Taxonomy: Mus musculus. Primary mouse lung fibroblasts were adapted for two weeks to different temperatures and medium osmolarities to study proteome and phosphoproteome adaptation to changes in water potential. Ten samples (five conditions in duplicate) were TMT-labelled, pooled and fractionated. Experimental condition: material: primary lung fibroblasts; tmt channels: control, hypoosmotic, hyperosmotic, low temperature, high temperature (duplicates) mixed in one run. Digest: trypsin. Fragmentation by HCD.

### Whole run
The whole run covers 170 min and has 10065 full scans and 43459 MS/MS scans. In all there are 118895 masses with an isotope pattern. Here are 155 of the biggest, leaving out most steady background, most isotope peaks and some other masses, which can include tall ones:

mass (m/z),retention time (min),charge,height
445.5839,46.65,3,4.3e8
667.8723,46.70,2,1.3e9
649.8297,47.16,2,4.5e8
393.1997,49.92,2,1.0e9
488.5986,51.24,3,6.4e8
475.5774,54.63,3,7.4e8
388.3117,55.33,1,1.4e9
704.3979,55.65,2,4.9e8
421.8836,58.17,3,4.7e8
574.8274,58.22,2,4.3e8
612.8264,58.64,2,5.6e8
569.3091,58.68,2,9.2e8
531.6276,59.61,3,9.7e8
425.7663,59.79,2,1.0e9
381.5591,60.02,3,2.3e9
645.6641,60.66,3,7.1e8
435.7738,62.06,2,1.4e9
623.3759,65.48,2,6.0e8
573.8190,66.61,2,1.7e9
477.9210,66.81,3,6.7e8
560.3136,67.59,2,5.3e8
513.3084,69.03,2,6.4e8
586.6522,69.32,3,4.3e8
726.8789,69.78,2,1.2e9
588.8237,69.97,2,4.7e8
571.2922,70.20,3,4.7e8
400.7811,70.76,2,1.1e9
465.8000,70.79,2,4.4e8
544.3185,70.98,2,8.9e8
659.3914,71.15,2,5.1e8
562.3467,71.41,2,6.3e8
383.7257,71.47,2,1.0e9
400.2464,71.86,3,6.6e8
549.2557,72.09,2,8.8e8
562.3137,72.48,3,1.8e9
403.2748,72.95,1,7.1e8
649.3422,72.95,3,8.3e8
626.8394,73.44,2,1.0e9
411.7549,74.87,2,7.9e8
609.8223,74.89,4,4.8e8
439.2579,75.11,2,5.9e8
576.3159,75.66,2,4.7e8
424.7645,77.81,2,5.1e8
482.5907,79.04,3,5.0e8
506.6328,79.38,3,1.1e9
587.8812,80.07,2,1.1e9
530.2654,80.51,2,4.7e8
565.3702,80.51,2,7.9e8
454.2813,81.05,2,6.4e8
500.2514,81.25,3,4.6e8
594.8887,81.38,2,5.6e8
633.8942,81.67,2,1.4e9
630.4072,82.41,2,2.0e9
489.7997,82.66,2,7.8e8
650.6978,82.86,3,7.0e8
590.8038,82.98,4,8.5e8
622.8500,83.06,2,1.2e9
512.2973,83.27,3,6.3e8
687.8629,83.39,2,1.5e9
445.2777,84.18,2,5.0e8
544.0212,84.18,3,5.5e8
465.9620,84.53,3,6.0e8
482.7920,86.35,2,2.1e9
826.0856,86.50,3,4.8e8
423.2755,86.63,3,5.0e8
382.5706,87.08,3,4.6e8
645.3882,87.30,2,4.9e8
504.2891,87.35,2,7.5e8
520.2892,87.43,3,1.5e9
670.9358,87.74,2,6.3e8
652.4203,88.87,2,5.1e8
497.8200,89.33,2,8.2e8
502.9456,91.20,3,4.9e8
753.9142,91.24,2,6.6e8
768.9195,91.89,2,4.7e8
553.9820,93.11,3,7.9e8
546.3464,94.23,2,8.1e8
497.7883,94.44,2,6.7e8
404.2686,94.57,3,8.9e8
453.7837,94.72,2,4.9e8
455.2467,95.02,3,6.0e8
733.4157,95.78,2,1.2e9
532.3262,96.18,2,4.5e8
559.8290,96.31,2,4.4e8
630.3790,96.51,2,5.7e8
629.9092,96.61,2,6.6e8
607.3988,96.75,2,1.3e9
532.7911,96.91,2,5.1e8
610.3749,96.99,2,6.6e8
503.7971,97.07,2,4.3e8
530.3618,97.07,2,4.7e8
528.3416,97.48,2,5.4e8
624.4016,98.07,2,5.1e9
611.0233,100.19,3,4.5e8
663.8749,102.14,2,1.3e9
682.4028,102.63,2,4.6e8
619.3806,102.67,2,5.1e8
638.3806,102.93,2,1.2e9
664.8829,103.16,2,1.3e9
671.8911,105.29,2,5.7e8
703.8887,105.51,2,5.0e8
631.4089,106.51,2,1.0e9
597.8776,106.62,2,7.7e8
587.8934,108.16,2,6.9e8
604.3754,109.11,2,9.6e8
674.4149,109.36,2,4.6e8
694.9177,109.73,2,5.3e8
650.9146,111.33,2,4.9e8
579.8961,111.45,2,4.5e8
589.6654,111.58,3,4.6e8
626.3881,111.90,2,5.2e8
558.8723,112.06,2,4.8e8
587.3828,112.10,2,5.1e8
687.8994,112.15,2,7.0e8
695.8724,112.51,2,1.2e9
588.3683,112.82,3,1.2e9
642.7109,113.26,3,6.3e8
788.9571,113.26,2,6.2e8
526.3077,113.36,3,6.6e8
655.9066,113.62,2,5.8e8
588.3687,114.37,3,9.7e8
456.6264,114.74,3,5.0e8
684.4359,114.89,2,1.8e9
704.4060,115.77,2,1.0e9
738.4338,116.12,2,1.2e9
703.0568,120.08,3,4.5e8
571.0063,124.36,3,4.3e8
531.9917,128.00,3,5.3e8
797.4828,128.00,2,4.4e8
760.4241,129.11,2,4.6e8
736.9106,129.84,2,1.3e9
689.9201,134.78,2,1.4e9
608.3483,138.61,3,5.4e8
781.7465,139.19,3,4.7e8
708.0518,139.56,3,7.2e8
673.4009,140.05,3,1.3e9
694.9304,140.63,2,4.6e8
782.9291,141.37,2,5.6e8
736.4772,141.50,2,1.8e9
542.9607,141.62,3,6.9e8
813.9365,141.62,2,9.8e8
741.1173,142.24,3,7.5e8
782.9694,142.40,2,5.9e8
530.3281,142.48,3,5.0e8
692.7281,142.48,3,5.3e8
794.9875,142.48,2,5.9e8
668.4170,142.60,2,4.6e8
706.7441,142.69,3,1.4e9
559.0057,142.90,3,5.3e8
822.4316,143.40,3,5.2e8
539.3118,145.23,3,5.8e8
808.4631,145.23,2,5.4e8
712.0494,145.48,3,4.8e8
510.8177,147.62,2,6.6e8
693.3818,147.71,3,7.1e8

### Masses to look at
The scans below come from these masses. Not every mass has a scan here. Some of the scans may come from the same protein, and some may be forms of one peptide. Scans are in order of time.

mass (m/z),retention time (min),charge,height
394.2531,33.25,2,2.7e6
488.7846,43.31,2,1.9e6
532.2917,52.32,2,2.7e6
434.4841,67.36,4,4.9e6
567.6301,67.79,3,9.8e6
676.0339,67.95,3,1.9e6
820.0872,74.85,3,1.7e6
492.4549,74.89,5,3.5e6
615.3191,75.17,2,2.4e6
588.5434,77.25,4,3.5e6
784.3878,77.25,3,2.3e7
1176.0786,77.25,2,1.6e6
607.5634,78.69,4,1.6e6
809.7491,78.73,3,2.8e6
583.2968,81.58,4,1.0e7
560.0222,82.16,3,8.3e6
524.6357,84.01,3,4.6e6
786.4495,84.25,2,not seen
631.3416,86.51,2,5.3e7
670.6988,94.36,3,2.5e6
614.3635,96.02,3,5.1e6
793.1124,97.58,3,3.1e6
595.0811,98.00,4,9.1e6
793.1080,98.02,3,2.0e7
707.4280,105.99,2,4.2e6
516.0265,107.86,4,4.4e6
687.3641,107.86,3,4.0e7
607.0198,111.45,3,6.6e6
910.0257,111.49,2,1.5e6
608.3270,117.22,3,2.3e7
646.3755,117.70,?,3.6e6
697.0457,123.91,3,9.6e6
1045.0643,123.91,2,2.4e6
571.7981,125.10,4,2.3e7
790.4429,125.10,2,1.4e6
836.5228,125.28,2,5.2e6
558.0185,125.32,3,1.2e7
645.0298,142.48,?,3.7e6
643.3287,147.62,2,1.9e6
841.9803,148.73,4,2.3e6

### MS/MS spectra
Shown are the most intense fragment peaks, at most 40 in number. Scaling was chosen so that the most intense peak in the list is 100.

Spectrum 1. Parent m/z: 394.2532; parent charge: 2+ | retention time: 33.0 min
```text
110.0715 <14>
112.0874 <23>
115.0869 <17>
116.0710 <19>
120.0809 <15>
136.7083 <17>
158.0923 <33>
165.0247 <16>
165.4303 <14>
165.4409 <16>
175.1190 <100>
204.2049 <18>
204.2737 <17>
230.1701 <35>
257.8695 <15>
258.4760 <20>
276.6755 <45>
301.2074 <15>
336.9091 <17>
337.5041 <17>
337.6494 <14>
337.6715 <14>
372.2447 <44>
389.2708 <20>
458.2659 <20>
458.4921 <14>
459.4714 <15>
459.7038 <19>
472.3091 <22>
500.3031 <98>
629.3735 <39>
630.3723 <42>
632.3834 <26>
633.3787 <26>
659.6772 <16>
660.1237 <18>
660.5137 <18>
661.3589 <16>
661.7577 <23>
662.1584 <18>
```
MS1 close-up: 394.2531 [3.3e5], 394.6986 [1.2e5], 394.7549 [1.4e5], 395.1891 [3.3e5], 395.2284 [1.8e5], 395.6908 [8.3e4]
Possible peptides: unidentified

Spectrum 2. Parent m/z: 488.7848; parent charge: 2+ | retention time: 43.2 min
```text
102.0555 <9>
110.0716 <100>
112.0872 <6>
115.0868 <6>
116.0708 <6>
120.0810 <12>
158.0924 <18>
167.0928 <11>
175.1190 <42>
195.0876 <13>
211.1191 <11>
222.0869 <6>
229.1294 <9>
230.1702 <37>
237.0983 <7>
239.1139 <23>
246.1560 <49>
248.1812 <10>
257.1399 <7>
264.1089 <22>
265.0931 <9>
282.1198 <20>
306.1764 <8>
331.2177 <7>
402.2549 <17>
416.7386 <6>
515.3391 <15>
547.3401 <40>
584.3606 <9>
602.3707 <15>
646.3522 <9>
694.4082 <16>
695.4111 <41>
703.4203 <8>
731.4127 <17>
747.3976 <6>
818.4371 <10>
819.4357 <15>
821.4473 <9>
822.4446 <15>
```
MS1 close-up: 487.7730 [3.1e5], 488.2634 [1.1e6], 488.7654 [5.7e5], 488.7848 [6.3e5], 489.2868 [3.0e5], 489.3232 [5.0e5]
Possible peptides:
  [TMT6plex]-TALSEAR | 0.99
Annotated peaks:
E immonium 102.0555
R-17 immonium 112.0872
y1-17 158.0924
y1 175.1190
y2-17 229.1294
whole tag 230.1702
y2 246.1560
b1 331.2177
b2 402.2549
b3 515.3391
b4-18 584.3606
b4 602.3707
y6 646.3522
a5 703.4203
b5 731.4127

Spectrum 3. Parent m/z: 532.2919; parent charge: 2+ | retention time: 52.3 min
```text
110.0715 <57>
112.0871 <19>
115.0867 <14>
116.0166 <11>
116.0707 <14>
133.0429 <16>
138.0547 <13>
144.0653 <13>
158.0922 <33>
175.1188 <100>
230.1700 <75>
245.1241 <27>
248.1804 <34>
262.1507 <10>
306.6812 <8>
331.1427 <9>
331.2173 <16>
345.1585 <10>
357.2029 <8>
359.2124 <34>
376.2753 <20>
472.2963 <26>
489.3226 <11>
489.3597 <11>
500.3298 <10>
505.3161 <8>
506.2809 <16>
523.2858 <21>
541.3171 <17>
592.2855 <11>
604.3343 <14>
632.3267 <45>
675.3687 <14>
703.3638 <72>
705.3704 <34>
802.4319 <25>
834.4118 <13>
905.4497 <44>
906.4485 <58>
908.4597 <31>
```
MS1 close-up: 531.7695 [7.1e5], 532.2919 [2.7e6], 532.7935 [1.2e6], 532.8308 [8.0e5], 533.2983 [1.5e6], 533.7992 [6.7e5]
Possible peptides:
  [TMT6plex]-EIC[Carbamidomethyl]AVSR | 0.99
Annotated peaks:
R-17 immonium 112.0871
C(cam) immonium 133.0429
y1-17 158.0922
y1 175.1188
whole tag 230.1700
y2-17 245.1241
y2 262.1507
int(C[Carbamidomethyl]AV) 331.1427
a1 331.2173
int(IC[Carbamidomethyl]A) 345.1585
b1 359.2124
b2 472.2963
parent-18^2 523.2858
y5 592.2855
a3 604.3343
b3 632.3267
a4 675.3687
b4 703.3638
y6 705.3704
b5 802.4319

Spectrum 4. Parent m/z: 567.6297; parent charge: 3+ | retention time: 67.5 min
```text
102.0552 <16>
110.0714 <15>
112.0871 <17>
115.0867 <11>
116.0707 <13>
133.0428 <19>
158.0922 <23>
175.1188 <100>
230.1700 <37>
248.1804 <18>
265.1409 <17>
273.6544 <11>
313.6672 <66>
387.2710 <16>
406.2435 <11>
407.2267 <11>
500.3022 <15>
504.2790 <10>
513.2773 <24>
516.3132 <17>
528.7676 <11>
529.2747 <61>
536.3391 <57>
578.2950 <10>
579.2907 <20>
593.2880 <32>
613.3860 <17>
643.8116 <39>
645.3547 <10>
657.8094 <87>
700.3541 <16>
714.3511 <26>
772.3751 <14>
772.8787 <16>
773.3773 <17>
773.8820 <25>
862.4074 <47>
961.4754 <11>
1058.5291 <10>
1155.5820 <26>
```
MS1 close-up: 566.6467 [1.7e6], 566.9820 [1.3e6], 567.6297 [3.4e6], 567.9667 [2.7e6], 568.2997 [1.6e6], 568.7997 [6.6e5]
Possible peptides:
  [TMT6plex]-C[Carbamidomethyl]RPPVGC[Carbamidomethyl]EELVR | 0.99
Annotated peaks:
E immonium 102.0552
R-17 immonium 112.0871
C(cam) immonium 133.0428
y1-17 158.0922
y1 175.1188
whole tag 230.1700
b2-17^2 265.1409
b2^2 273.6544
b3-17^2 313.6672
y3 387.2710
y4 516.3132
b7^2 528.7676
b2-17 529.2747
y10^2 578.2950
b8^2 593.2880
y5 645.3547
b9^2 657.8094
b10^2 714.3511
y7 862.4074
y8 961.4754
y9 1058.5291
y10 1155.5820

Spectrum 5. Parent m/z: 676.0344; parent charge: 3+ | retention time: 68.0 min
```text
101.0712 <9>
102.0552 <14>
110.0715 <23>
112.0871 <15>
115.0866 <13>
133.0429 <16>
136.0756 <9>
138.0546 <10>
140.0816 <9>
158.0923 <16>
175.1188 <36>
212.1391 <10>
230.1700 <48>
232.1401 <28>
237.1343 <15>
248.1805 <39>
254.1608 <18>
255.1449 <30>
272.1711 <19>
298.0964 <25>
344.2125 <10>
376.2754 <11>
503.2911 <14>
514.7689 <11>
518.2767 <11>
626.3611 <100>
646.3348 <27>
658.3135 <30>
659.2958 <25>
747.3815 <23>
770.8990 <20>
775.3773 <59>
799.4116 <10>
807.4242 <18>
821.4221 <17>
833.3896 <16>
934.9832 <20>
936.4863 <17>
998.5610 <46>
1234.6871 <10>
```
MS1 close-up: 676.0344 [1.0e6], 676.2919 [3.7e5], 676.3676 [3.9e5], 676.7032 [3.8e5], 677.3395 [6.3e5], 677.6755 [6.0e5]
Possible peptides:
  [TMT6plex]-NSSQEPRPTLSNTIPR | 0.99
Annotated peaks:
Q immonium 101.0712
E immonium 102.0552
R-17 immonium 112.0871
y1-17 158.0923
y1 175.1188
whole tag 230.1700
y2-18 254.1608
y2-17 255.1449
y2 272.1711
b1 344.2125
b7^2 514.7689
b3 518.2767
y11^2 626.3611
b4 646.3348
a5 747.3815
b12^2 770.8990
b5 775.3773
b13^2 821.4221
y9 998.5610
y11-17 1234.6871

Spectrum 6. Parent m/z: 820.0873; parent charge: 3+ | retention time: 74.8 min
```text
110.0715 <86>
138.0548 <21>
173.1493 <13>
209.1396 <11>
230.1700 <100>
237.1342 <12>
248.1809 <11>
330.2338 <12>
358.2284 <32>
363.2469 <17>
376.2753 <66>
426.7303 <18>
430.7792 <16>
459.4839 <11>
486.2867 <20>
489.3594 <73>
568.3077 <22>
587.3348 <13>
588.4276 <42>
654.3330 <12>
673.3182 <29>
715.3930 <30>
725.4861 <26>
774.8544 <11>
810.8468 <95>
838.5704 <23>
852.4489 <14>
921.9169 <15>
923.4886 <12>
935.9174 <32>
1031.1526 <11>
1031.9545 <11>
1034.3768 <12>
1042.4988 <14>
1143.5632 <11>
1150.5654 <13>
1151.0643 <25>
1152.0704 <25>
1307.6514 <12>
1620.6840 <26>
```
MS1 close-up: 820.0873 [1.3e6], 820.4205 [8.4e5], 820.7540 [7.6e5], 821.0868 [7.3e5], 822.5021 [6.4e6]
Possible peptides:
  [TMT6plex]-QQTQHAVEGDC[Carbamidomethyl]DIHVLK[TMT6plex] with a sodium ion in place of a proton (+21.982 Da); the site is not settled | 0.90
Annotated peaks:
H immonium 110.0715
int(HV-28) 209.1396
whole tag 230.1700
int(HV) 237.1342
a1 330.2338
b1 358.2284
y4^2 363.2469
y1 376.2753
b5^2 426.7303
b2 486.2867
y2 489.3594
b3 587.3348
y3 588.4276
y9^2 654.3330
b10^2 673.3182
b4 715.3930
y4 725.4861
b12^2 810.8468
y5 838.5704
b5 852.4489
b6 923.4886
b14^2 935.9174
y16-17^2 1042.4988
y9 1307.6514
b12 1620.6840

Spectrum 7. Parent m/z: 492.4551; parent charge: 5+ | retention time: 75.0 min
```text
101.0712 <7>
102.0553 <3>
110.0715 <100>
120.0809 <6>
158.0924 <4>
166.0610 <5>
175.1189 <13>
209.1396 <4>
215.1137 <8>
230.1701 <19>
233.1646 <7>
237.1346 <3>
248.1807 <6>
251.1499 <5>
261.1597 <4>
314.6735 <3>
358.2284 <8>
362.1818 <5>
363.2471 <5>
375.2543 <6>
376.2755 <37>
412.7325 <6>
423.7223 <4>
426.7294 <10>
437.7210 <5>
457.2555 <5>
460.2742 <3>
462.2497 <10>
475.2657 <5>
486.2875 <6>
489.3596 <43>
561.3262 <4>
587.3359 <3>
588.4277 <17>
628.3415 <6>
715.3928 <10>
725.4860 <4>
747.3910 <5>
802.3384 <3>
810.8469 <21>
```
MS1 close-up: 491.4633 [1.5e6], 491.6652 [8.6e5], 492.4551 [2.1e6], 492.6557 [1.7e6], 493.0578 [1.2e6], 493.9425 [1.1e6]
The same neutral mass as scan 6, in a different charge state and at about the same time. A modification may sit on another residue here, which would move the fragments between the two sites. Shared peaks include scan 6's b4, b5^2, b12^2, y1, y2, y3, y4 and y4^2.
Possible peptides:
  [TMT6plex]-QQTQHAVEGDC[Carbamidomethyl]DIHVLK[TMT6plex] with a sodium ion in place of a proton (+21.982 Da); the site is not settled | 0.90
Annotated peaks:
Q immonium 101.0712
E immonium 102.0553
H immonium 110.0715
int(HV-28) 209.1396
whole tag 230.1701
int(HV) 237.1346
int(IH) 251.1499
b1 358.2284
y4^2 363.2471
y1 376.2755
b5^2 426.7294
b6^2 462.2497
b2 486.2875
y2 489.3596
b3 587.3359
y3 588.4277
b4 715.3928
y4 725.4860
b12-17^2 802.3384
b12^2 810.8469

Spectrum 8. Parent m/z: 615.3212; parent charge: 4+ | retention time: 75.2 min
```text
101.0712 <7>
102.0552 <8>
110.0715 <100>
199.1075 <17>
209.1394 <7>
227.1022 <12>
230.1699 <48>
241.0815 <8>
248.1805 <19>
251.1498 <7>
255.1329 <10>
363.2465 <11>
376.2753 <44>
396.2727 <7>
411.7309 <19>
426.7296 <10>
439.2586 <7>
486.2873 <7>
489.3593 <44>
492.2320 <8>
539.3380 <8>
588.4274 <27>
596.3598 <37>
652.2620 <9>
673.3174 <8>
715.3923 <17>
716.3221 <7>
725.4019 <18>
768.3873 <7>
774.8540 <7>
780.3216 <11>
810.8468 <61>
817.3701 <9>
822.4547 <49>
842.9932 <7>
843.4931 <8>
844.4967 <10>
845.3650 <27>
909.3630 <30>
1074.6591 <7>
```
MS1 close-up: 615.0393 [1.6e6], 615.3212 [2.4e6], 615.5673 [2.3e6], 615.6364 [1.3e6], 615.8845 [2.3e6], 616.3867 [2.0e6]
Same neutral mass as scan 6, at another charge and at about the same time. The peaks in common include that scan's b4, b5^2, b10^2, b12^2, y1, y2, y3 and y4^2.
Possible peptides:
  [TMT6plex]-QQTQHAVEGDC[Carbamidomethyl]DIHVLK[TMT6plex] + a sodium ion in place of a proton (+21.982 Da) (site open) | 0.90
Annotated peaks:
Q immonium 101.0712
E immonium 102.0552
H immonium 110.0715
whole tag 230.1699
int(IH) 251.1498
y4^2 363.2465
y1 376.2753
b5^2 426.7296
b2 486.2873
y2 489.3593
y3 588.4274
b10^2 673.3174
b4 715.3923
y11^2 768.3873
b12^2 810.8468

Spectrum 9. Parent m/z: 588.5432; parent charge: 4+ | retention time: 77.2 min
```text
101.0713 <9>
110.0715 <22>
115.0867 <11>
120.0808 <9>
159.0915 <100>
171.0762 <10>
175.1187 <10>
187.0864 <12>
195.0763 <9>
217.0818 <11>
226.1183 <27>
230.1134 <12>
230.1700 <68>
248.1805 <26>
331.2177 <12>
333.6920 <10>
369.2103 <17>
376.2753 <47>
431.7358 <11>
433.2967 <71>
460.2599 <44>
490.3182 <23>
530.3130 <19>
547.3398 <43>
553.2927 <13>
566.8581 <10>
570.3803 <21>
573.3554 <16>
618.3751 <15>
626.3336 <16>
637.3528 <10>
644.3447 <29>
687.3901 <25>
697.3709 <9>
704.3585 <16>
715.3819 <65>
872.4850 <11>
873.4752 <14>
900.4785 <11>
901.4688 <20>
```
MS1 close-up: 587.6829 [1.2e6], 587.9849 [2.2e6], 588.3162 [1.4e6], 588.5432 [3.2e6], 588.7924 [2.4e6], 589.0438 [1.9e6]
Possible peptides:
  [TMT6plex]-TEPSAWTQDTGDTNANGK[TMT6plex] | 0.99
Annotated peaks:
Q immonium 101.0713
W immonium 159.0915
int(DT) 217.0818
int(TQ) 230.1134
whole tag 230.1700
b1 331.2177
y1 376.2753
y2 433.2967
b2 460.2599
y3-17 530.3130
y3 547.3398
y4 618.3751
b4-18 626.3336
b4 644.3447
a5 687.3901
b5-18 697.3709
b5 715.3819
b6 901.4688

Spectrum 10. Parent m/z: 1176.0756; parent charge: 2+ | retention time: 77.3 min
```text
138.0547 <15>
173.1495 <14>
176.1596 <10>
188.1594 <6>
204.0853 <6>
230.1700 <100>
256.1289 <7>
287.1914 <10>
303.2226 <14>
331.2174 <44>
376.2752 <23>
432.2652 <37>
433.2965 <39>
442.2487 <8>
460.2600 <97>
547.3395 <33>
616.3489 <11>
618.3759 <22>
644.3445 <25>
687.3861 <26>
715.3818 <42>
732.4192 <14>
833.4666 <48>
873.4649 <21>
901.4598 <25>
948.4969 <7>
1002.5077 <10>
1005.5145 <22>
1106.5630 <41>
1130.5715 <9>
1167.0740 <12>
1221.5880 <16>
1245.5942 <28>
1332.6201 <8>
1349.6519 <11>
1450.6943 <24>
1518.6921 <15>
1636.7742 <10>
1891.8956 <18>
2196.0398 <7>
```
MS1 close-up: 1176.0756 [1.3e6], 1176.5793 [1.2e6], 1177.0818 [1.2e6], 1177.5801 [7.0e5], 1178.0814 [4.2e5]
The same neutral mass as scan 9, in a different charge state and at about the same time. Shared peaks include scan 9's b2, b4, b5, b6, y1, y2, y3 and y4.
Possible peptides:
  [TMT6plex]-TEPSAWTQDTGDTNANGK[TMT6plex] | 0.99
Annotated peaks:
whole tag 230.1700
int(PSA) 256.1289
a1 303.2226
b1 331.2174
y1 376.2752
a2 432.2652
y2 433.2965
b2-18 442.2487
b2 460.2600
y3 547.3395
a4 616.3489
y4 618.3759
b4 644.3445
a5 687.3861
b5 715.3818
y5 732.4192
y6 833.4666
a6 873.4649
b6 901.4598
y7 948.4969
b7 1002.5077
y8 1005.5145
y9 1106.5630
b8 1130.5715
parent-18^2 1167.0740
y10 1221.5880
b9 1245.5942
y11-17 1332.6201
y11 1349.6519
y12 1450.6943
b12 1518.6921
y13 1636.7742
y16 1891.8956

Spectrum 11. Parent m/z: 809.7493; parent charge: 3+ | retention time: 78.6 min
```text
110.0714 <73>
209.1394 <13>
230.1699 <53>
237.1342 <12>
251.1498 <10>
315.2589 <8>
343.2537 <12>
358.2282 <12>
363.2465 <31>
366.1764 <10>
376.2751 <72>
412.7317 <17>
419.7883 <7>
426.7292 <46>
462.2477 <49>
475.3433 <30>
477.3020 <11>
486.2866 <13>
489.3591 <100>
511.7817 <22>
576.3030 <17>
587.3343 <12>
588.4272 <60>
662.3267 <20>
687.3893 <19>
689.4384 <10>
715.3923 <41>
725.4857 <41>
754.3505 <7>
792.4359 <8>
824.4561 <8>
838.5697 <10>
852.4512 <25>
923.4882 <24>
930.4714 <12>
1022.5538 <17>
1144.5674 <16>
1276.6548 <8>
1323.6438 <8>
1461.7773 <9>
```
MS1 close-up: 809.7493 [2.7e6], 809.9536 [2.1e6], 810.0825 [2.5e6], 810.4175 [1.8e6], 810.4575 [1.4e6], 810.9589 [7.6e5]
Against scan 7, the neutral mass is about 31.01 Da lighter. Recurring here: that scan's b4, b5^2, b6^2, y1, y2, y3, y4 and y4^2.
Possible peptides:
  [TMT6plex]-QQTQHAVEGDC[Trioxidation]DIHVLK[TMT6plex] | 0.90
Annotated peaks:
H immonium 110.0714
int(HV-28) 209.1394
whole tag 230.1699
int(HV) 237.1342
int(IH) 251.1498
b1 358.2282
y4^2 363.2465
int(DIH) 366.1764
y1 376.2751
y5^2 419.7883
b5^2 426.7292
b6^2 462.2477
y6^2 477.3020
b2 486.2866
y2 489.3591
b7^2 511.7817
b8^2 576.3030
b3 587.3343
y3 588.4272
b10^2 662.3267
b4 715.3923
y4 725.4857
a5 824.4561
y5 838.5697
b5 852.4512
b6 923.4882
b7 1022.5538
b10 1323.6438

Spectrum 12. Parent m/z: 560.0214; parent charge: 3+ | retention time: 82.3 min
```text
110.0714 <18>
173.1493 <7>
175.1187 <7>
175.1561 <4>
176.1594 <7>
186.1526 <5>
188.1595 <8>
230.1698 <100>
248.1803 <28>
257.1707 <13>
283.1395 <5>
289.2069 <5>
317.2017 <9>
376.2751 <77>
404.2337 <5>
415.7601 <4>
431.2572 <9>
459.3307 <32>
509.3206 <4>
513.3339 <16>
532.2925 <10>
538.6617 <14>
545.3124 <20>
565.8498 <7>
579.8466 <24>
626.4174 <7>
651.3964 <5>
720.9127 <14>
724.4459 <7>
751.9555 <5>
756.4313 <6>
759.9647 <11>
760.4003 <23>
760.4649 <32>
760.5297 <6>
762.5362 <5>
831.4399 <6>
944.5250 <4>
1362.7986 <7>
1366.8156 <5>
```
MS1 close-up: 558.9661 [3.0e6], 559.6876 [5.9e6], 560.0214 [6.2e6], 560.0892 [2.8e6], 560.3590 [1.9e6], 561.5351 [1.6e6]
Possible peptides:
  [TMT6plex]-SSQLDALK[TMT6plex]K[TMT6plex] isolated at M+1 | 0.99
Annotated peaks:
whole tag 230.1698
a1 289.2069
b1 317.2017
y1 376.2751
b2 404.2337
y4^2 459.3307
b3 532.2925
b8^2 651.3964
b5 760.4003
b6 831.4399
b7 944.5250

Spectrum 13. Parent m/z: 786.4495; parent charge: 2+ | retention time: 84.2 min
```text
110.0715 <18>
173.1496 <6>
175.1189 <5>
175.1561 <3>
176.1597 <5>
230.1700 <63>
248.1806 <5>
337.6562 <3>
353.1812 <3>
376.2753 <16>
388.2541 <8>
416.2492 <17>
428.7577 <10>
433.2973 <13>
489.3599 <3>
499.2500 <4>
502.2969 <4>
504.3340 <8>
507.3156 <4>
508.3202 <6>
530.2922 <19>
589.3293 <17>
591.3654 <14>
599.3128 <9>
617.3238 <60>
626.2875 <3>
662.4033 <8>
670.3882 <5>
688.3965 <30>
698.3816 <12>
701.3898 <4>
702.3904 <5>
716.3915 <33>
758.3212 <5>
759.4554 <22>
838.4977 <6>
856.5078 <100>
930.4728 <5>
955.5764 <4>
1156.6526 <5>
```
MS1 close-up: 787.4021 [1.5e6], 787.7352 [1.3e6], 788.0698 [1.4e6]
Possible peptides:
  [TMT6plex]-WNSVPPASAGK[TMT6plex] | 0.99
Annotated peaks:
whole tag 230.1700
int(PPAS) 353.1812
y1 376.2753
a1 388.2541
b1 416.2492
y7^2 428.7577
y2 433.2973
a2 502.2969
y3 504.3340
b2 530.2922
a3 589.3293
y4 591.3654
b3-18 599.3128
b3 617.3238
y5 662.4033
a4 688.3965
b4-18 698.3816
b4 716.3915
y6 759.4554
y7-18 838.4977
y7 856.5078
y8 955.5764
y10 1156.6526

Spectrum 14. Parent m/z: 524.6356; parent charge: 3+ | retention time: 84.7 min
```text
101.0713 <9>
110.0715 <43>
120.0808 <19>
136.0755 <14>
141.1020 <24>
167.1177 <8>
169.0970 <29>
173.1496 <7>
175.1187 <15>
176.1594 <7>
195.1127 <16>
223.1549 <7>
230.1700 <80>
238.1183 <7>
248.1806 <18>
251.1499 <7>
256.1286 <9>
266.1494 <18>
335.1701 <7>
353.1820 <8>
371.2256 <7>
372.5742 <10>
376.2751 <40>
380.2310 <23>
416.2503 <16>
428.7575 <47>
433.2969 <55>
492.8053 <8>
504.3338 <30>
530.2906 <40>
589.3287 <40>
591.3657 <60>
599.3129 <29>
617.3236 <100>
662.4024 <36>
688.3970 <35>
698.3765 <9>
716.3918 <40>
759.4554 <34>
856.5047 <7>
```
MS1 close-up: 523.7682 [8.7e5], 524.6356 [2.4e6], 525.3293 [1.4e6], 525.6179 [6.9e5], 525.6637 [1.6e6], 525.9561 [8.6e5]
The same neutral mass as scan 13, in a different charge state and at about the same time. Recurring here: scan 13's y1, y2, y3, y4, y5, y6, y7 and y7^2.
Possible peptides:
  [TMT6plex]-WNSVPPASAGK[TMT6plex] | 0.99
Annotated peaks:
int(PA-28) 141.1020
int(PP-28) 167.1177
int(PA) 169.0970
int(PP) 195.1127
whole tag 230.1700
int(PAS-18) 238.1183
int(PAS) 256.1286
int(PPA) 266.1494
int(PPAS) 353.1820
y6-18^2 371.2256
y1 376.2751
y6^2 380.2310
b1 416.2503
y7^2 428.7575
y2 433.2969
y3 504.3338
b2 530.2906
a3 589.3287
y4 591.3657
b3-18 599.3129
b3 617.3236
y5 662.4024
a4 688.3970
b4-18 698.3765
b4 716.3918
y6 759.4554
y7 856.5047

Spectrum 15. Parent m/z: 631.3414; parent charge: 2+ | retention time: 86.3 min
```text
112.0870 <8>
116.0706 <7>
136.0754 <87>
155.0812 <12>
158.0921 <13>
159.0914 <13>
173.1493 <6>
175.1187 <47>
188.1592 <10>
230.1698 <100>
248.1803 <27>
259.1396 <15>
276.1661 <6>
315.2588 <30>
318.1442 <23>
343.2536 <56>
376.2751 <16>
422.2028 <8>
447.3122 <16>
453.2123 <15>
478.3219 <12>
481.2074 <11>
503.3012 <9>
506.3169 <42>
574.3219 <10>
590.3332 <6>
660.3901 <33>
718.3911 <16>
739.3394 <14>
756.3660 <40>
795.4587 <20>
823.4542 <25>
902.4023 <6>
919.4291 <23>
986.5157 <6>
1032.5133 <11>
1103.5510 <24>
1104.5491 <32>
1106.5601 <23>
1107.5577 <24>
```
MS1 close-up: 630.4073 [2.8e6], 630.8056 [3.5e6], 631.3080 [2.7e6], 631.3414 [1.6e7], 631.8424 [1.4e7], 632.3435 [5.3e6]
Possible peptides:
  [TMT6plex]-LYPGYYTR | 0.99
Annotated peaks:
R-17 immonium 112.0870
Y immonium 136.0754
int(PG) 155.0812
y1-17 158.0921
y1 175.1187
whole tag 230.1698
y2-17 259.1396
y2 276.1661
a1 315.2588
int(YPG) 318.1442
b1 343.2536
y3-17 422.2028
a2 478.3219
int(YPGY) 481.2074
b2 506.3169
b4 660.3901
y6-17 739.3394
y6 756.3660
a5 795.4587
b5 823.4542
y7-17 902.4023
y7 919.4291
b6 986.5157

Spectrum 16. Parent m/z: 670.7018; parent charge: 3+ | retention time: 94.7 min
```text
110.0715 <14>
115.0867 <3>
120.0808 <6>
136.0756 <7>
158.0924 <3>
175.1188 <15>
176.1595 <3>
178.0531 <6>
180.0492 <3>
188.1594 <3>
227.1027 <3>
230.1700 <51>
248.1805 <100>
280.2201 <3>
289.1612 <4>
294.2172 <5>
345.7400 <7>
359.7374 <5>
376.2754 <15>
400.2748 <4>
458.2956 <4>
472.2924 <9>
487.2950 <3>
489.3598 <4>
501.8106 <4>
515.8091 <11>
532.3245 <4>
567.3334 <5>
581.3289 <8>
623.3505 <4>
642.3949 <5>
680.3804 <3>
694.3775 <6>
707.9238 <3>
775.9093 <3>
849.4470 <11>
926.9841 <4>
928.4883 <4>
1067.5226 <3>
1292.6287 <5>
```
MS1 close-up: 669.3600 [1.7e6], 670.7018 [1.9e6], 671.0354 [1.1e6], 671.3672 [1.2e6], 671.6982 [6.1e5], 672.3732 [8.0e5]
Possible peptides:
  [TMT6plex]-K[TMT6plex]MPQSMPEYALTR | 0.99
Annotated peaks:
Y immonium 136.0756
y1-17 158.0924
y1 175.1188
whole tag 230.1700
b1^2 294.2172
b2^2 359.7374
b4^2 472.2924
b5^2 515.8091
b6^2 581.3289
y5 623.3505
b8^2 694.3775
b9^2 775.9093
y7 849.4470
y9 1067.5226
y11 1292.6287

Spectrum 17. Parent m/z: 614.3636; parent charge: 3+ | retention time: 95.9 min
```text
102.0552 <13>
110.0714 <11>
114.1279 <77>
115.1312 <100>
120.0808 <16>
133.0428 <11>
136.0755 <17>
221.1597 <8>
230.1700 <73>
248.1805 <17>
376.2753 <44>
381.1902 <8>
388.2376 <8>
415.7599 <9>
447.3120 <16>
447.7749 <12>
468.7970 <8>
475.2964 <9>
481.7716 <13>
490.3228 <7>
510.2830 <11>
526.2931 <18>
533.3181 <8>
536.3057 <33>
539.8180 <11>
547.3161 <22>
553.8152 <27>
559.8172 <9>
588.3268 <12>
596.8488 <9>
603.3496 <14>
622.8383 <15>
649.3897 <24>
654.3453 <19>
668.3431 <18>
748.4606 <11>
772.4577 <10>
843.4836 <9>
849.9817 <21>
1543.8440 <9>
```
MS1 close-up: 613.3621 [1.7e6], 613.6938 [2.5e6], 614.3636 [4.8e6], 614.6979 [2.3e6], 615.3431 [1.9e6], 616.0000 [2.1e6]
Possible peptides:
  [TMT6plex]-K[TMT6plex]ETFEVLC[Carbamidomethyl]K[TMT6plex] | 0.75
Annotated peaks:
E immonium 102.0552
F immonium 120.0808
C(cam) immonium 133.0428
whole tag 230.1700
y1 376.2753
y2 536.3057
b5^2 547.3161
b6^2 596.8488
y3 649.3897
y4 748.4606

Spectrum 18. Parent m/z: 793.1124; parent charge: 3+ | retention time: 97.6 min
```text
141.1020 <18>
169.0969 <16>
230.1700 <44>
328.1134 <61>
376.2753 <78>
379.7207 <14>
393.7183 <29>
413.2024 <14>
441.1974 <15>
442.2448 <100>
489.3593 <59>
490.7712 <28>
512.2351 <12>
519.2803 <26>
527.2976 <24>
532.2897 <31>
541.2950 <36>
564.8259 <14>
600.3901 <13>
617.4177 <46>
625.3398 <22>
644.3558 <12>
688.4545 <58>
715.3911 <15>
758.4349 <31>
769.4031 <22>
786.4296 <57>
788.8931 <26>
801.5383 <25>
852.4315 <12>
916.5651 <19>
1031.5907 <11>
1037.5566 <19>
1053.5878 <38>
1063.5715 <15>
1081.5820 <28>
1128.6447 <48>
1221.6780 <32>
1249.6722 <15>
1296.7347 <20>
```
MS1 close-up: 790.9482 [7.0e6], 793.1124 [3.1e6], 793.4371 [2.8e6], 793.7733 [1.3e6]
Possible peptides:
  [TMT6plex]-REEAAPPTPAPDDLAQLK[TMT6plex] | 0.90
Annotated peaks:
int(AP-28) 141.1020
int(AP) 169.0969
whole tag 230.1700
int(PDD) 328.1134
y1 376.2753
b5^2 393.7183
int(PDDL) 441.1974
b6^2 442.2448
y2 489.3593
b7^2 490.7712
int(PDDLA) 512.2351
b8-18^2 532.2897
b8^2 541.2950
y8^2 564.8259
y3-17 600.3901
y3 617.4177
b10^2 625.3398
b3 644.3558
y4 688.4545
b4 715.3911
a5 758.4349
b5-17 769.4031
b5 786.4296
b13^2 788.8931
y5 801.5383
y6 916.5651
y7 1031.5907
a8 1053.5878
b8-18 1063.5715
b8 1081.5820
y8 1128.6447
a10 1221.6780
b10 1249.6722
y10 1296.7347

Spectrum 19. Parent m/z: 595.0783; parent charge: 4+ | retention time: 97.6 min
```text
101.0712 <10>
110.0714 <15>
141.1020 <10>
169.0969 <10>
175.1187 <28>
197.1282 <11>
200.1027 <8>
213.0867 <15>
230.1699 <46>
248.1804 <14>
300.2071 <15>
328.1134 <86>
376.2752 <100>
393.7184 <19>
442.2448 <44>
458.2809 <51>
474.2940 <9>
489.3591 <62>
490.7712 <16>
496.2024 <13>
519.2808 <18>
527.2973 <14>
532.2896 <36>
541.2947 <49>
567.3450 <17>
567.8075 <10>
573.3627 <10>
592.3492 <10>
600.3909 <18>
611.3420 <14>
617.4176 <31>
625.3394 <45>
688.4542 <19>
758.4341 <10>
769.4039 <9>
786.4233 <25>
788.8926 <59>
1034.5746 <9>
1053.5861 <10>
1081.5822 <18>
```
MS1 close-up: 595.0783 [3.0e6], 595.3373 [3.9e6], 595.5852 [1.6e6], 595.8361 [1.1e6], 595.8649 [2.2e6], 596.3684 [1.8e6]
The same neutral mass as scan 18, in a different charge state and at about the same time. Recurring here: scan 18's b8, b8^2, b10^2, b13^2, y1, y2, y3 and y4.
Possible peptides:
  [TMT6plex]-REEAAPPTPAPDDLAQLK[TMT6plex] | 0.90
Annotated peaks:
Q immonium 101.0712
int(AP-28) 141.1020
int(AP) 169.0969
int(AQ) 200.1027
int(PD) 213.0867
whole tag 230.1699
int(PDD) 328.1134
y1 376.2752
b5^2 393.7184
b6^2 442.2448
y2 489.3591
b7^2 490.7712
int(PAPDD) 496.2024
b8-18^2 532.2896
b8^2 541.2947
y3-17 600.3909
y3 617.4176
b10^2 625.3394
y4 688.4542
a5 758.4341
b5-17 769.4039
b5 786.4233
b13^2 788.8926
a8 1053.5861
b8 1081.5822

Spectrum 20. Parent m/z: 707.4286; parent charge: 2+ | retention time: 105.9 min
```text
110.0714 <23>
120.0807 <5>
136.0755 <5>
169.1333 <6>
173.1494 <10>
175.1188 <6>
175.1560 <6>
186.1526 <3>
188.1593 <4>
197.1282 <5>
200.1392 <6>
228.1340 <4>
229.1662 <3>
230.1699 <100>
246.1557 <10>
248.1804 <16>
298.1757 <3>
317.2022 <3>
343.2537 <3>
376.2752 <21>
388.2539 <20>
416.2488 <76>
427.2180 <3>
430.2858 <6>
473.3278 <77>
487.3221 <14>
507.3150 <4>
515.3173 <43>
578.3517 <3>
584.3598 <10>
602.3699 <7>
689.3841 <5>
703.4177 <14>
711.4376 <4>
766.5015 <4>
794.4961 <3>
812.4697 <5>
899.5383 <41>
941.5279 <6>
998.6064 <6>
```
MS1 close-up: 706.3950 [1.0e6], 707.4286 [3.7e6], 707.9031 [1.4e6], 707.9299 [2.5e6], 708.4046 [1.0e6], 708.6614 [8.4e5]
Possible peptides:
  [TMT6plex]-WVPVTEPK[TMT6plex] | 0.99
Annotated peaks:
int(VP-28) 169.1333
int(VP) 197.1282
whole tag 230.1699
int(PVT) 298.1757
y1 376.2752
a1 388.2539
b1 416.2488
int(PVTE) 427.2180
y2 473.3278
a2 487.3221
b2 515.3173
y3-18 584.3598
y3 602.3699
y4 703.4177
b4 711.4376
y6 899.5383
b6 941.5279
y7 998.6064

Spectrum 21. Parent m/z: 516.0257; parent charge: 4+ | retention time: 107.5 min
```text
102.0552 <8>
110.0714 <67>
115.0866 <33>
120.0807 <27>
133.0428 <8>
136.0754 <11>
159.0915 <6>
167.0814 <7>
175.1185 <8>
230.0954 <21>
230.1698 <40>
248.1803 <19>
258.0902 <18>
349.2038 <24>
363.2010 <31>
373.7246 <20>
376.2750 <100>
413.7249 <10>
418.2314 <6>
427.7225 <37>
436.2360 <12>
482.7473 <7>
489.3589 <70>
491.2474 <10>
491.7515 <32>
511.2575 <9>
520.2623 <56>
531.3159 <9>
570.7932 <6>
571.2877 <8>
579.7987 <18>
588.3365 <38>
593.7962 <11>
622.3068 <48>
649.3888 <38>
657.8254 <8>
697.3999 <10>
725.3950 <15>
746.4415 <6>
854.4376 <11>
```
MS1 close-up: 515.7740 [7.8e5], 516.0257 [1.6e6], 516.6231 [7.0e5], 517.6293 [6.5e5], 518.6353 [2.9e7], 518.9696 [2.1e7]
Possible peptides:
  [TMT6plex]-MGLGHEQGFGAPC[Carbamidomethyl]LK[TMT6plex] isolated at M+1 | 0.99
Annotated peaks:
E immonium 102.0552
H immonium 110.0714
F immonium 120.0807
C(cam) immonium 133.0428
int(PC[Carbamidomethyl]-28) 230.0954
whole tag 230.1698
int(PC[Carbamidomethyl]) 258.0902
b5^2 363.2010
y4^2 373.7246
y1 376.2750
b2 418.2314
b6^2 427.7225
b7-18^2 482.7473
y2 489.3589
b7^2 491.7515
b8-18^2 511.2575
b8^2 520.2623
b3 531.3159
b4 588.3365
b9^2 593.7962
b10^2 622.3068
y3 649.3888
b11^2 657.8254
a5 697.3999
b5 725.3950
y4 746.4415
b6 854.4376

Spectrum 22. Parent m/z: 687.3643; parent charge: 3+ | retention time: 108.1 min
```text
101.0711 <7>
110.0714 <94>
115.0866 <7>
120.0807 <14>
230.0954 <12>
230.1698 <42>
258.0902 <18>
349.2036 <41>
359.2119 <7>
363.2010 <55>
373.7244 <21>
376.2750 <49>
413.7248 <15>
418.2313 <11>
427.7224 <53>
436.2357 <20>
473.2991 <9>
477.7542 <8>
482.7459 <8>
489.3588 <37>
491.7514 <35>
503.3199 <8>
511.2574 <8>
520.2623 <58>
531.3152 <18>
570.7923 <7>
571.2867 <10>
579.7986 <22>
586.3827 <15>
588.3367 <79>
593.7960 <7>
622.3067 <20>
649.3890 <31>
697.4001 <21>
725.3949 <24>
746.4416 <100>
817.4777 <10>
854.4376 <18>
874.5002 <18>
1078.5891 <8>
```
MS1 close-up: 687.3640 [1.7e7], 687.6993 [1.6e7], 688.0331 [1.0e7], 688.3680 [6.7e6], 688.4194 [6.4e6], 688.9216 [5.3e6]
Possible peptides:
  [TMT6plex]-MGLGHEQGFGAPC[Carbamidomethyl]LK[TMT6plex] | 0.99
Annotated peaks:
Q immonium 101.0711
H immonium 110.0714
F immonium 120.0807
int(PC[Carbamidomethyl]-28) 230.0954
whole tag 230.1698
int(PC[Carbamidomethyl]) 258.0902
b5^2 363.2010
y4^2 373.7244
y1 376.2750
b2 418.2313
b6^2 427.7224
b7-18^2 482.7459
y2 489.3588
b7^2 491.7514
a3 503.3199
b8-18^2 511.2574
b8^2 520.2623
b3 531.3152
b4 588.3367
b9^2 593.7960
b10^2 622.3067
y3 649.3890
a5 697.4001
b5 725.3949
y4 746.4416
y5 817.4777
b6 854.4376
y6 874.5002
y8 1078.5891

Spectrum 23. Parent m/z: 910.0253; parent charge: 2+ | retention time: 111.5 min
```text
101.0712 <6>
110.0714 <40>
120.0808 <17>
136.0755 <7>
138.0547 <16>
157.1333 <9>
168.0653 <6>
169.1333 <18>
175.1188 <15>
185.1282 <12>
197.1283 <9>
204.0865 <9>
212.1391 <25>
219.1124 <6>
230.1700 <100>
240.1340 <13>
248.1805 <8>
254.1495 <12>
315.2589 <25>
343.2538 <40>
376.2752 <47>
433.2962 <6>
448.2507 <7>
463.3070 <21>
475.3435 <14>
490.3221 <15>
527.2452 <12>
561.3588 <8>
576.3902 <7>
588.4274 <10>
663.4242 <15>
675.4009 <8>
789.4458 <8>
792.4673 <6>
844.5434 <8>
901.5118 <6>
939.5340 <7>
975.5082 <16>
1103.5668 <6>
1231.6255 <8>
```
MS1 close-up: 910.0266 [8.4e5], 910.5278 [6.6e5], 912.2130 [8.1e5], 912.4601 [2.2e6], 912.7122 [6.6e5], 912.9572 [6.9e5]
Possible peptides:
  [TMT6plex]-IFANNADQQLVK[TMT6plex] | 0.99
Annotated peaks:
Q immonium 101.0712
F immonium 120.0808
whole tag 230.1700
a1 315.2589
b1 343.2538
y1 376.2752
y2 475.3435
b2 490.3221
b3 561.3588
y3 588.4274
b4 675.4009
b5 789.4458
y5 844.5434
parent-17^2 901.5118
b7 975.5082
b8 1103.5668
b9 1231.6255

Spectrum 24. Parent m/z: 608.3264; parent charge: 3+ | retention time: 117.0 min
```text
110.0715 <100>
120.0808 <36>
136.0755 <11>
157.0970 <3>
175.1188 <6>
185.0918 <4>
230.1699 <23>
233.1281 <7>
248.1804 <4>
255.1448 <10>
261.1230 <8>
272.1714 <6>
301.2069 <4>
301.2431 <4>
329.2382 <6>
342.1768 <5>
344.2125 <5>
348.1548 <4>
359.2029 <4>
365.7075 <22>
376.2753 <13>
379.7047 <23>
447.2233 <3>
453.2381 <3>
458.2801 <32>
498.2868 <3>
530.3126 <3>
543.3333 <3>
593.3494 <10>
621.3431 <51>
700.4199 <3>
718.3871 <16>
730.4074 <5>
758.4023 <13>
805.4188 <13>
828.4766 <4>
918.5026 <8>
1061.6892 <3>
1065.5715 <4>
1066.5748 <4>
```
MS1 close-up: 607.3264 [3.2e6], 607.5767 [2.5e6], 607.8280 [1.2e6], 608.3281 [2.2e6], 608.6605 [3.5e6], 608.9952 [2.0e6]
Possible peptides:
  [TMT6plex]-VEYHFLSPYVSPR | 0.98
Annotated peaks:
H immonium 110.0715
F immonium 120.0808
Y immonium 136.0755
int(SP-28) 157.0970
y1 175.1188
int(SP) 185.0918
whole tag 230.1699
int(PY-28) 233.1281
y2-17 255.1448
int(PY) 261.1230
y2 272.1714
a1 301.2431
b1 329.2382
y3-17 342.1768
int(SPY) 348.1548
y3 359.2029
b4^2 379.7047
int(SPYV) 447.2233
b5^2 453.2381
b2 458.2801
a3 593.3494
b3 621.3431
y6 718.3871
a4 730.4074
b4 758.4023
y7 805.4188
y8 918.5026
y9 1065.5715
y9 M+1 1066.5748

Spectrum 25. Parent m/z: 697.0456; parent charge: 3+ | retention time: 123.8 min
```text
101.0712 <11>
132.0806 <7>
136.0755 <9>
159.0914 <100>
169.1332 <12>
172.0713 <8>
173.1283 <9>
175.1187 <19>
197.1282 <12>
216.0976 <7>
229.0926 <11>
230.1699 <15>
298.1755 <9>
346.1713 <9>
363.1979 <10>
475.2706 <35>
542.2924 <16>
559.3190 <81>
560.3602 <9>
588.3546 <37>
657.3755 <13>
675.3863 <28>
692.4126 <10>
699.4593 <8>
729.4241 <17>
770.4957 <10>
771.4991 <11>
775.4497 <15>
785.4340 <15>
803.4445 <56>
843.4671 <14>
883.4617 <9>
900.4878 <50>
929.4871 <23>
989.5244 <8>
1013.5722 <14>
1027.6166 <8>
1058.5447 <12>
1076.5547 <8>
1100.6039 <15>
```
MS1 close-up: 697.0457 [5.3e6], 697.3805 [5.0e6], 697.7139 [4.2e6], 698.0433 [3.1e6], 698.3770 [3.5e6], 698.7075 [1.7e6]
Possible peptides:
  [TMT6plex]-GSTLSQWSLGNGIPVTSR | 0.99
Annotated peaks:
Q immonium 101.0712
W immonium 159.0914
int(PV-28) 169.1332
int(GN) 172.0713
y1 175.1187
int(PV) 197.1282
int(SQ) 216.0976
int(GNG) 229.0926
whole tag 230.1699
int(PVT) 298.1755
y3-17 346.1713
y3 363.1979
b3 475.2706
y5-17 542.2924
y5 559.3190
a4 560.3602
b4 588.3546
b5-18 657.3755
b5 675.3863
y7 729.4241
a6 775.4497
b6-18 785.4340
b6 803.4445
y8 843.4671
y9-17 883.4617
y9 900.4878
b7 989.5244
y10 1013.5722
b8-18 1058.5447
b8 1076.5547
y11 1100.6039

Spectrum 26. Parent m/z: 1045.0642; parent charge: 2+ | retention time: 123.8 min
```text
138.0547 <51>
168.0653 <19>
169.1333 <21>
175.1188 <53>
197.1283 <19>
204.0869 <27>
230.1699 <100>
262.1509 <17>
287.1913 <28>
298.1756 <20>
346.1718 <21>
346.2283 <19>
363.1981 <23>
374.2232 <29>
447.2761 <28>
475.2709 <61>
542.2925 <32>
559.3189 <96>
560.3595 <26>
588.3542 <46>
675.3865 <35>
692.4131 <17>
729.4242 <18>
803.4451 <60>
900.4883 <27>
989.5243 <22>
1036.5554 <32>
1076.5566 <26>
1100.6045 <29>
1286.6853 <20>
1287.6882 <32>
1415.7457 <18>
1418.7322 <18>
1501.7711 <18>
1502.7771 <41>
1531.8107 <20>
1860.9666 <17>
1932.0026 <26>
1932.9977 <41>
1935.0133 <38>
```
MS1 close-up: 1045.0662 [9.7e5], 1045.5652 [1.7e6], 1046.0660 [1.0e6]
The same neutral mass as scan 25, in a different charge state and at about the same time. Shared peaks include that scan's b7, b8, y1, y3, y5, y7, y9 and y11.
Possible peptides:
  [TMT6plex]-GSTLSQWSLGNGIPVTSR | 0.99
Annotated peaks:
int(PV-28) 169.1333
y1 175.1188
int(PV) 197.1283
whole tag 230.1699
y2 262.1509
b1 287.1913
int(PVT) 298.1756
y3-17 346.1718
a2 346.2283
y3 363.1981
b2 374.2232
a3 447.2761
b3 475.2709
y5-17 542.2925
y5 559.3189
a4 560.3595
b4 588.3542
b5 675.3865
y7 729.4242
b6 803.4451
y9 900.4883
b7 989.5243
parent-17^2 1036.5554
b8 1076.5566
y11 1100.6045
y12 1286.6853
y14 1501.7711

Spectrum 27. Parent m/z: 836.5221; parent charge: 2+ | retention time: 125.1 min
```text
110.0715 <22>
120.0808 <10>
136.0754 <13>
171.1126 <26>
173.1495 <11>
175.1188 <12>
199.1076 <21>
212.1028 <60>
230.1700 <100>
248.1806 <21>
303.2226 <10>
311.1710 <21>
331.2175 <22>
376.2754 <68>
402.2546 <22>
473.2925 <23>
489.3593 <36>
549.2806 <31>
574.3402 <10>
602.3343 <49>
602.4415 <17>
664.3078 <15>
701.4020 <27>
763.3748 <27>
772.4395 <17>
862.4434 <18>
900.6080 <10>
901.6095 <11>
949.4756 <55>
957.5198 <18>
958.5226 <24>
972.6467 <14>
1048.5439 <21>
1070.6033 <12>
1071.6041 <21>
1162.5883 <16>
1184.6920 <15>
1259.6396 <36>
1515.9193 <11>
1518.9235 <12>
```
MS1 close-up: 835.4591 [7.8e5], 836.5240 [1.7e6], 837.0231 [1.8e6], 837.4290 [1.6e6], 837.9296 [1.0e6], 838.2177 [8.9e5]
Possible peptides:
  [TMT6plex]-TAAEVAGQLIIK[TMT6plex] | 0.99
Annotated peaks:
whole tag 230.1700
a1 303.2226
b1 331.2175
y1 376.2754
b2 402.2546
b3 473.2925
y2 489.3593
a4 574.3402
b4 602.3343
y3 602.4415
b5 701.4020
b6 772.4395
y6 900.6080
y6 M+1 901.6095
b8 957.5198
b9 1070.6033

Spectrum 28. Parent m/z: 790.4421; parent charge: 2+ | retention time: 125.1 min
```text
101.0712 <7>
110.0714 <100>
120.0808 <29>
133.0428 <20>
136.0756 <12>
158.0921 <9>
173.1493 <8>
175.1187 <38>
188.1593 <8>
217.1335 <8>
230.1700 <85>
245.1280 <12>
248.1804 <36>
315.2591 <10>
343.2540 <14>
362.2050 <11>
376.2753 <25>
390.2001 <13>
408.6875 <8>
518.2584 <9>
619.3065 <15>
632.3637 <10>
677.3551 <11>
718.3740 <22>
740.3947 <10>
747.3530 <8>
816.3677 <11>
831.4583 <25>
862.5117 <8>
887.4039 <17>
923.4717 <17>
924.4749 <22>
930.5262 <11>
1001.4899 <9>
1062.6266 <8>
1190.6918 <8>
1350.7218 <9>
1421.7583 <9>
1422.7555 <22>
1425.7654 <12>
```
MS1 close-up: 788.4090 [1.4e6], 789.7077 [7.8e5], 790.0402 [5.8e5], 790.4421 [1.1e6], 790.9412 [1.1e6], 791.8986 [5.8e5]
Possible peptides:
  [TMT6plex]-C[Carbamidomethyl]QTVIVQSFLR | 0.99
Annotated peaks:
Q immonium 101.0712
F immonium 120.0808
C(cam) immonium 133.0428
y1-17 158.0921
y1 175.1187
whole tag 230.1700
a1 362.2050
b1 390.2001
b2 518.2584
b3 619.3065
b4 718.3740
b5 831.4583
y7 862.5117
b6 930.5262
y9 1062.6266
y10 1190.6918

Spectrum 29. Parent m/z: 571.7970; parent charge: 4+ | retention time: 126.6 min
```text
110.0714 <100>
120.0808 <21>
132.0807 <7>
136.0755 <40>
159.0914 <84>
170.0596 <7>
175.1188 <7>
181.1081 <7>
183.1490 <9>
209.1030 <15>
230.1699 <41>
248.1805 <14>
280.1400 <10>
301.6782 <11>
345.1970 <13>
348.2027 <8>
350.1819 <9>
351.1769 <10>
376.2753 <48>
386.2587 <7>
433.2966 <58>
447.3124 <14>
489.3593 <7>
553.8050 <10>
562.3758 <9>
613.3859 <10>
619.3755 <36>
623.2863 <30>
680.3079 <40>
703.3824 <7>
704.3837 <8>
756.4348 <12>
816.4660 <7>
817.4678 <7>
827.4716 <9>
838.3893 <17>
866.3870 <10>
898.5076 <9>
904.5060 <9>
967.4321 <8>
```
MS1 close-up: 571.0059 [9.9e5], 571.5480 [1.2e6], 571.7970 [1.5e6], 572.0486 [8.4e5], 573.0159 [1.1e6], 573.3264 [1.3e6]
Possible peptides: no peptide assigned

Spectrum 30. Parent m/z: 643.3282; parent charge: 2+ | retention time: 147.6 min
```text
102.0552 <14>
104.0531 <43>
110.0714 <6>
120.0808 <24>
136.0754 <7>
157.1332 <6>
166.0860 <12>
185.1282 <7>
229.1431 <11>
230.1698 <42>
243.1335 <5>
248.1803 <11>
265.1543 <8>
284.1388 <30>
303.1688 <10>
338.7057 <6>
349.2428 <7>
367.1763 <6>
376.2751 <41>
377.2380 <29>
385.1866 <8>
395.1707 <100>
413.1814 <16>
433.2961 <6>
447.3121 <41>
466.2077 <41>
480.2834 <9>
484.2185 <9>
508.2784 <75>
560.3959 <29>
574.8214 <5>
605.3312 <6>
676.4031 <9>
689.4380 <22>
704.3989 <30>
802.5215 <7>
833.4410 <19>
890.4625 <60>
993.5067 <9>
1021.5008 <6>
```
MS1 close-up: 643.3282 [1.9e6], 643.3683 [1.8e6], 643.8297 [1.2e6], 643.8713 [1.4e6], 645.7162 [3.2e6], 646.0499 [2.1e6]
Possible peptides:
  [TMT6plex]-FMPVEGMVF | 0.99
Annotated peaks:
E immonium 102.0552
M immonium 104.0531
F immonium 120.0808
y1 166.0860
whole tag 230.1698
y2 265.1543
a1 349.2428
b1 377.2380
a2 480.2834
b2 508.2784
b3 605.3312
a4 676.4031
b4 704.3989
b5 833.4410
b6 890.4625
a7 993.5067
b7 1021.5008

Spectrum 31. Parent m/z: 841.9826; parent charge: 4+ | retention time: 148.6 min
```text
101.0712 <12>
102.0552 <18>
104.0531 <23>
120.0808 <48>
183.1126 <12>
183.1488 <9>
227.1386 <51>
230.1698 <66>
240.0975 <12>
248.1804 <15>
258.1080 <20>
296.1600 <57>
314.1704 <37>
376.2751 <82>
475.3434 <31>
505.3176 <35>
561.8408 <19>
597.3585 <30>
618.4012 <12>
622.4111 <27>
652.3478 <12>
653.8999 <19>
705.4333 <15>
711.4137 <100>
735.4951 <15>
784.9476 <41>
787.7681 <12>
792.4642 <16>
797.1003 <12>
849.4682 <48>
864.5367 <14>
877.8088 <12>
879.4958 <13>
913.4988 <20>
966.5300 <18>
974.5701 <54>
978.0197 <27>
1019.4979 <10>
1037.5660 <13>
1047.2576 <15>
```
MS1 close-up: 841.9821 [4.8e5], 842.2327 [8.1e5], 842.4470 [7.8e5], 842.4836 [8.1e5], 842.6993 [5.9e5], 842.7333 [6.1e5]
Possible peptides: not identified

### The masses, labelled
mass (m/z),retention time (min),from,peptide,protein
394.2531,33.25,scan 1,unknown,-
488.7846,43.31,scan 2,[TMT6plex]-TALSEAR,Ermp1
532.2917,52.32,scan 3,[TMT6plex]-EIC[Carbamidomethyl]AVSR,Gtf2b
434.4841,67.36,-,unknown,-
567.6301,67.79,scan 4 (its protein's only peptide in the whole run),[TMT6plex]-C[Carbamidomethyl]RPPVGC[Carbamidomethyl]EELVR,Igfbp4 (rests on one peptide)
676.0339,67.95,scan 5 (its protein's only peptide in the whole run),[TMT6plex]-NSSQEPRPTLSNTIPR,Arnt (rests on one peptide)
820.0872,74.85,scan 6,[TMT6plex]-QQTQHAVEGDC[Carbamidomethyl]DIHVLK[TMT6plex] with a sodium ion in place of a proton (+21.982 Da) (unlocalised),"AHSG of Bos taurus, a contaminant"
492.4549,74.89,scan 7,[TMT6plex]-QQTQHAVEGDC[Carbamidomethyl]DIHVLK[TMT6plex] with a sodium ion in place of a proton (+21.982 Da); the site is not settled,"AHSG of Bos taurus, a contaminant"
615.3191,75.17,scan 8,"[TMT6plex]-QQTQHAVEGDC[Carbamidomethyl]DIHVLK[TMT6plex], carrying a sodium ion in place of a proton (+21.982 Da) at an undetermined site","AHSG of Bos taurus, a contaminant"
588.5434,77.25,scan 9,[TMT6plex]-TEPSAWTQDTGDTNANGK[TMT6plex],Mtdh
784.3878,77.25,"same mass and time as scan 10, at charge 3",[TMT6plex]-TEPSAWTQDTGDTNANGK[TMT6plex],Mtdh
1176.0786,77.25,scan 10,[TMT6plex]-TEPSAWTQDTGDTNANGK[TMT6plex],Mtdh
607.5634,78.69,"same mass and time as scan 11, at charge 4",[TMT6plex]-QQTQHAVEGDC[Trioxidation]DIHVLK[TMT6plex],"AHSG of Bos taurus, a contaminant"
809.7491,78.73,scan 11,[TMT6plex]-QQTQHAVEGDC[Trioxidation]DIHVLK[TMT6plex],"AHSG of Bos taurus, a contaminant"
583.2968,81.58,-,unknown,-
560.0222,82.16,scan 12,[TMT6plex]-SSQLDALK[TMT6plex]K[TMT6plex] isolated at M+1,Ermp1
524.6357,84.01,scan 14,[TMT6plex]-WNSVPPASAGK[TMT6plex],Mtdh
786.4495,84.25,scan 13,[TMT6plex]-WNSVPPASAGK[TMT6plex],Mtdh
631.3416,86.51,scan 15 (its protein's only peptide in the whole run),[TMT6plex]-LYPGYYTR,Plod1 (rests on one peptide)
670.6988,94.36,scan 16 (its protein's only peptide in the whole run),[TMT6plex]-K[TMT6plex]MPQSMPEYALTR,Lonp2 (rests on one peptide)
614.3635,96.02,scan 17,[TMT6plex]-K[TMT6plex]ETFEVLC[Carbamidomethyl]K[TMT6plex] (uncertain),-
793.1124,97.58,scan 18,[TMT6plex]-REEAAPPTPAPDDLAQLK[TMT6plex],Mtdh
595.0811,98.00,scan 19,[TMT6plex]-REEAAPPTPAPDDLAQLK[TMT6plex],Mtdh
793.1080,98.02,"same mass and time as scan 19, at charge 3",[TMT6plex]-REEAAPPTPAPDDLAQLK[TMT6plex],Mtdh
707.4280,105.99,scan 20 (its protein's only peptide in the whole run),[TMT6plex]-WVPVTEPK[TMT6plex],Bcl7a (rests on one peptide)
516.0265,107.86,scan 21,[TMT6plex]-MGLGHEQGFGAPC[Carbamidomethyl]LK[TMT6plex] isolated at M+1,Tes
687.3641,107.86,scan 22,[TMT6plex]-MGLGHEQGFGAPC[Carbamidomethyl]LK[TMT6plex],Tes
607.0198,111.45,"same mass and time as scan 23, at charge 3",[TMT6plex]-IFANNADQQLVK[TMT6plex],Pcid2
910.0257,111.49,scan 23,[TMT6plex]-IFANNADQQLVK[TMT6plex],Pcid2
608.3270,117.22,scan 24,[TMT6plex]-VEYHFLSPYVSPR,Tfrc
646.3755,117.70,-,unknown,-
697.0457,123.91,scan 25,[TMT6plex]-GSTLSQWSLGNGIPVTSR,Ermp1
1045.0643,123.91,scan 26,[TMT6plex]-GSTLSQWSLGNGIPVTSR,Ermp1
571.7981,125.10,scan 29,unknown,-
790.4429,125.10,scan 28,[TMT6plex]-C[Carbamidomethyl]QTVIVQSFLR,Pcid2
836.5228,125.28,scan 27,[TMT6plex]-TAAEVAGQLIIK[TMT6plex],Tfrc
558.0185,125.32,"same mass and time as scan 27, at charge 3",[TMT6plex]-TAAEVAGQLIIK[TMT6plex],Tfrc
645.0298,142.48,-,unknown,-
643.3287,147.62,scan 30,[TMT6plex]-FMPVEGMVF,Tes
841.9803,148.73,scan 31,unknown,-

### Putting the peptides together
- Scans 2, 12, 25 and 26: 3 peptides of Endoplasmic reticulum metallopeptidase 1 (Ermp1, Q3UVK0). These scans cover residues 60-66, 803-820 and 870-878 of its 898 residues.
- Scans 9, 10, 13, 14, 18 and 19: 3 peptides of Protein LYRIC (Mtdh, Q80WJ7). These scans cover residues 89-106, 301-311 and 314-331 of its 579 residues.
- Scans 21, 22 and 30: 2 peptides of Testin (Tes, Q921W7). These scans cover residues 10-24 and 401-409 of its 419 residues.
- Scans 23 and 28: 2 peptides of PCI domain-containing protein 2 (Pcid2, Q8BFV2). These scans cover residues 83-93 and 117-128 of its 399 residues.
- Scans 24 and 27: 2 peptides of Transferrin receptor protein 1 (Tfrc, Q62351). These scans cover residues 592-603 and 684-696 of its 763 residues.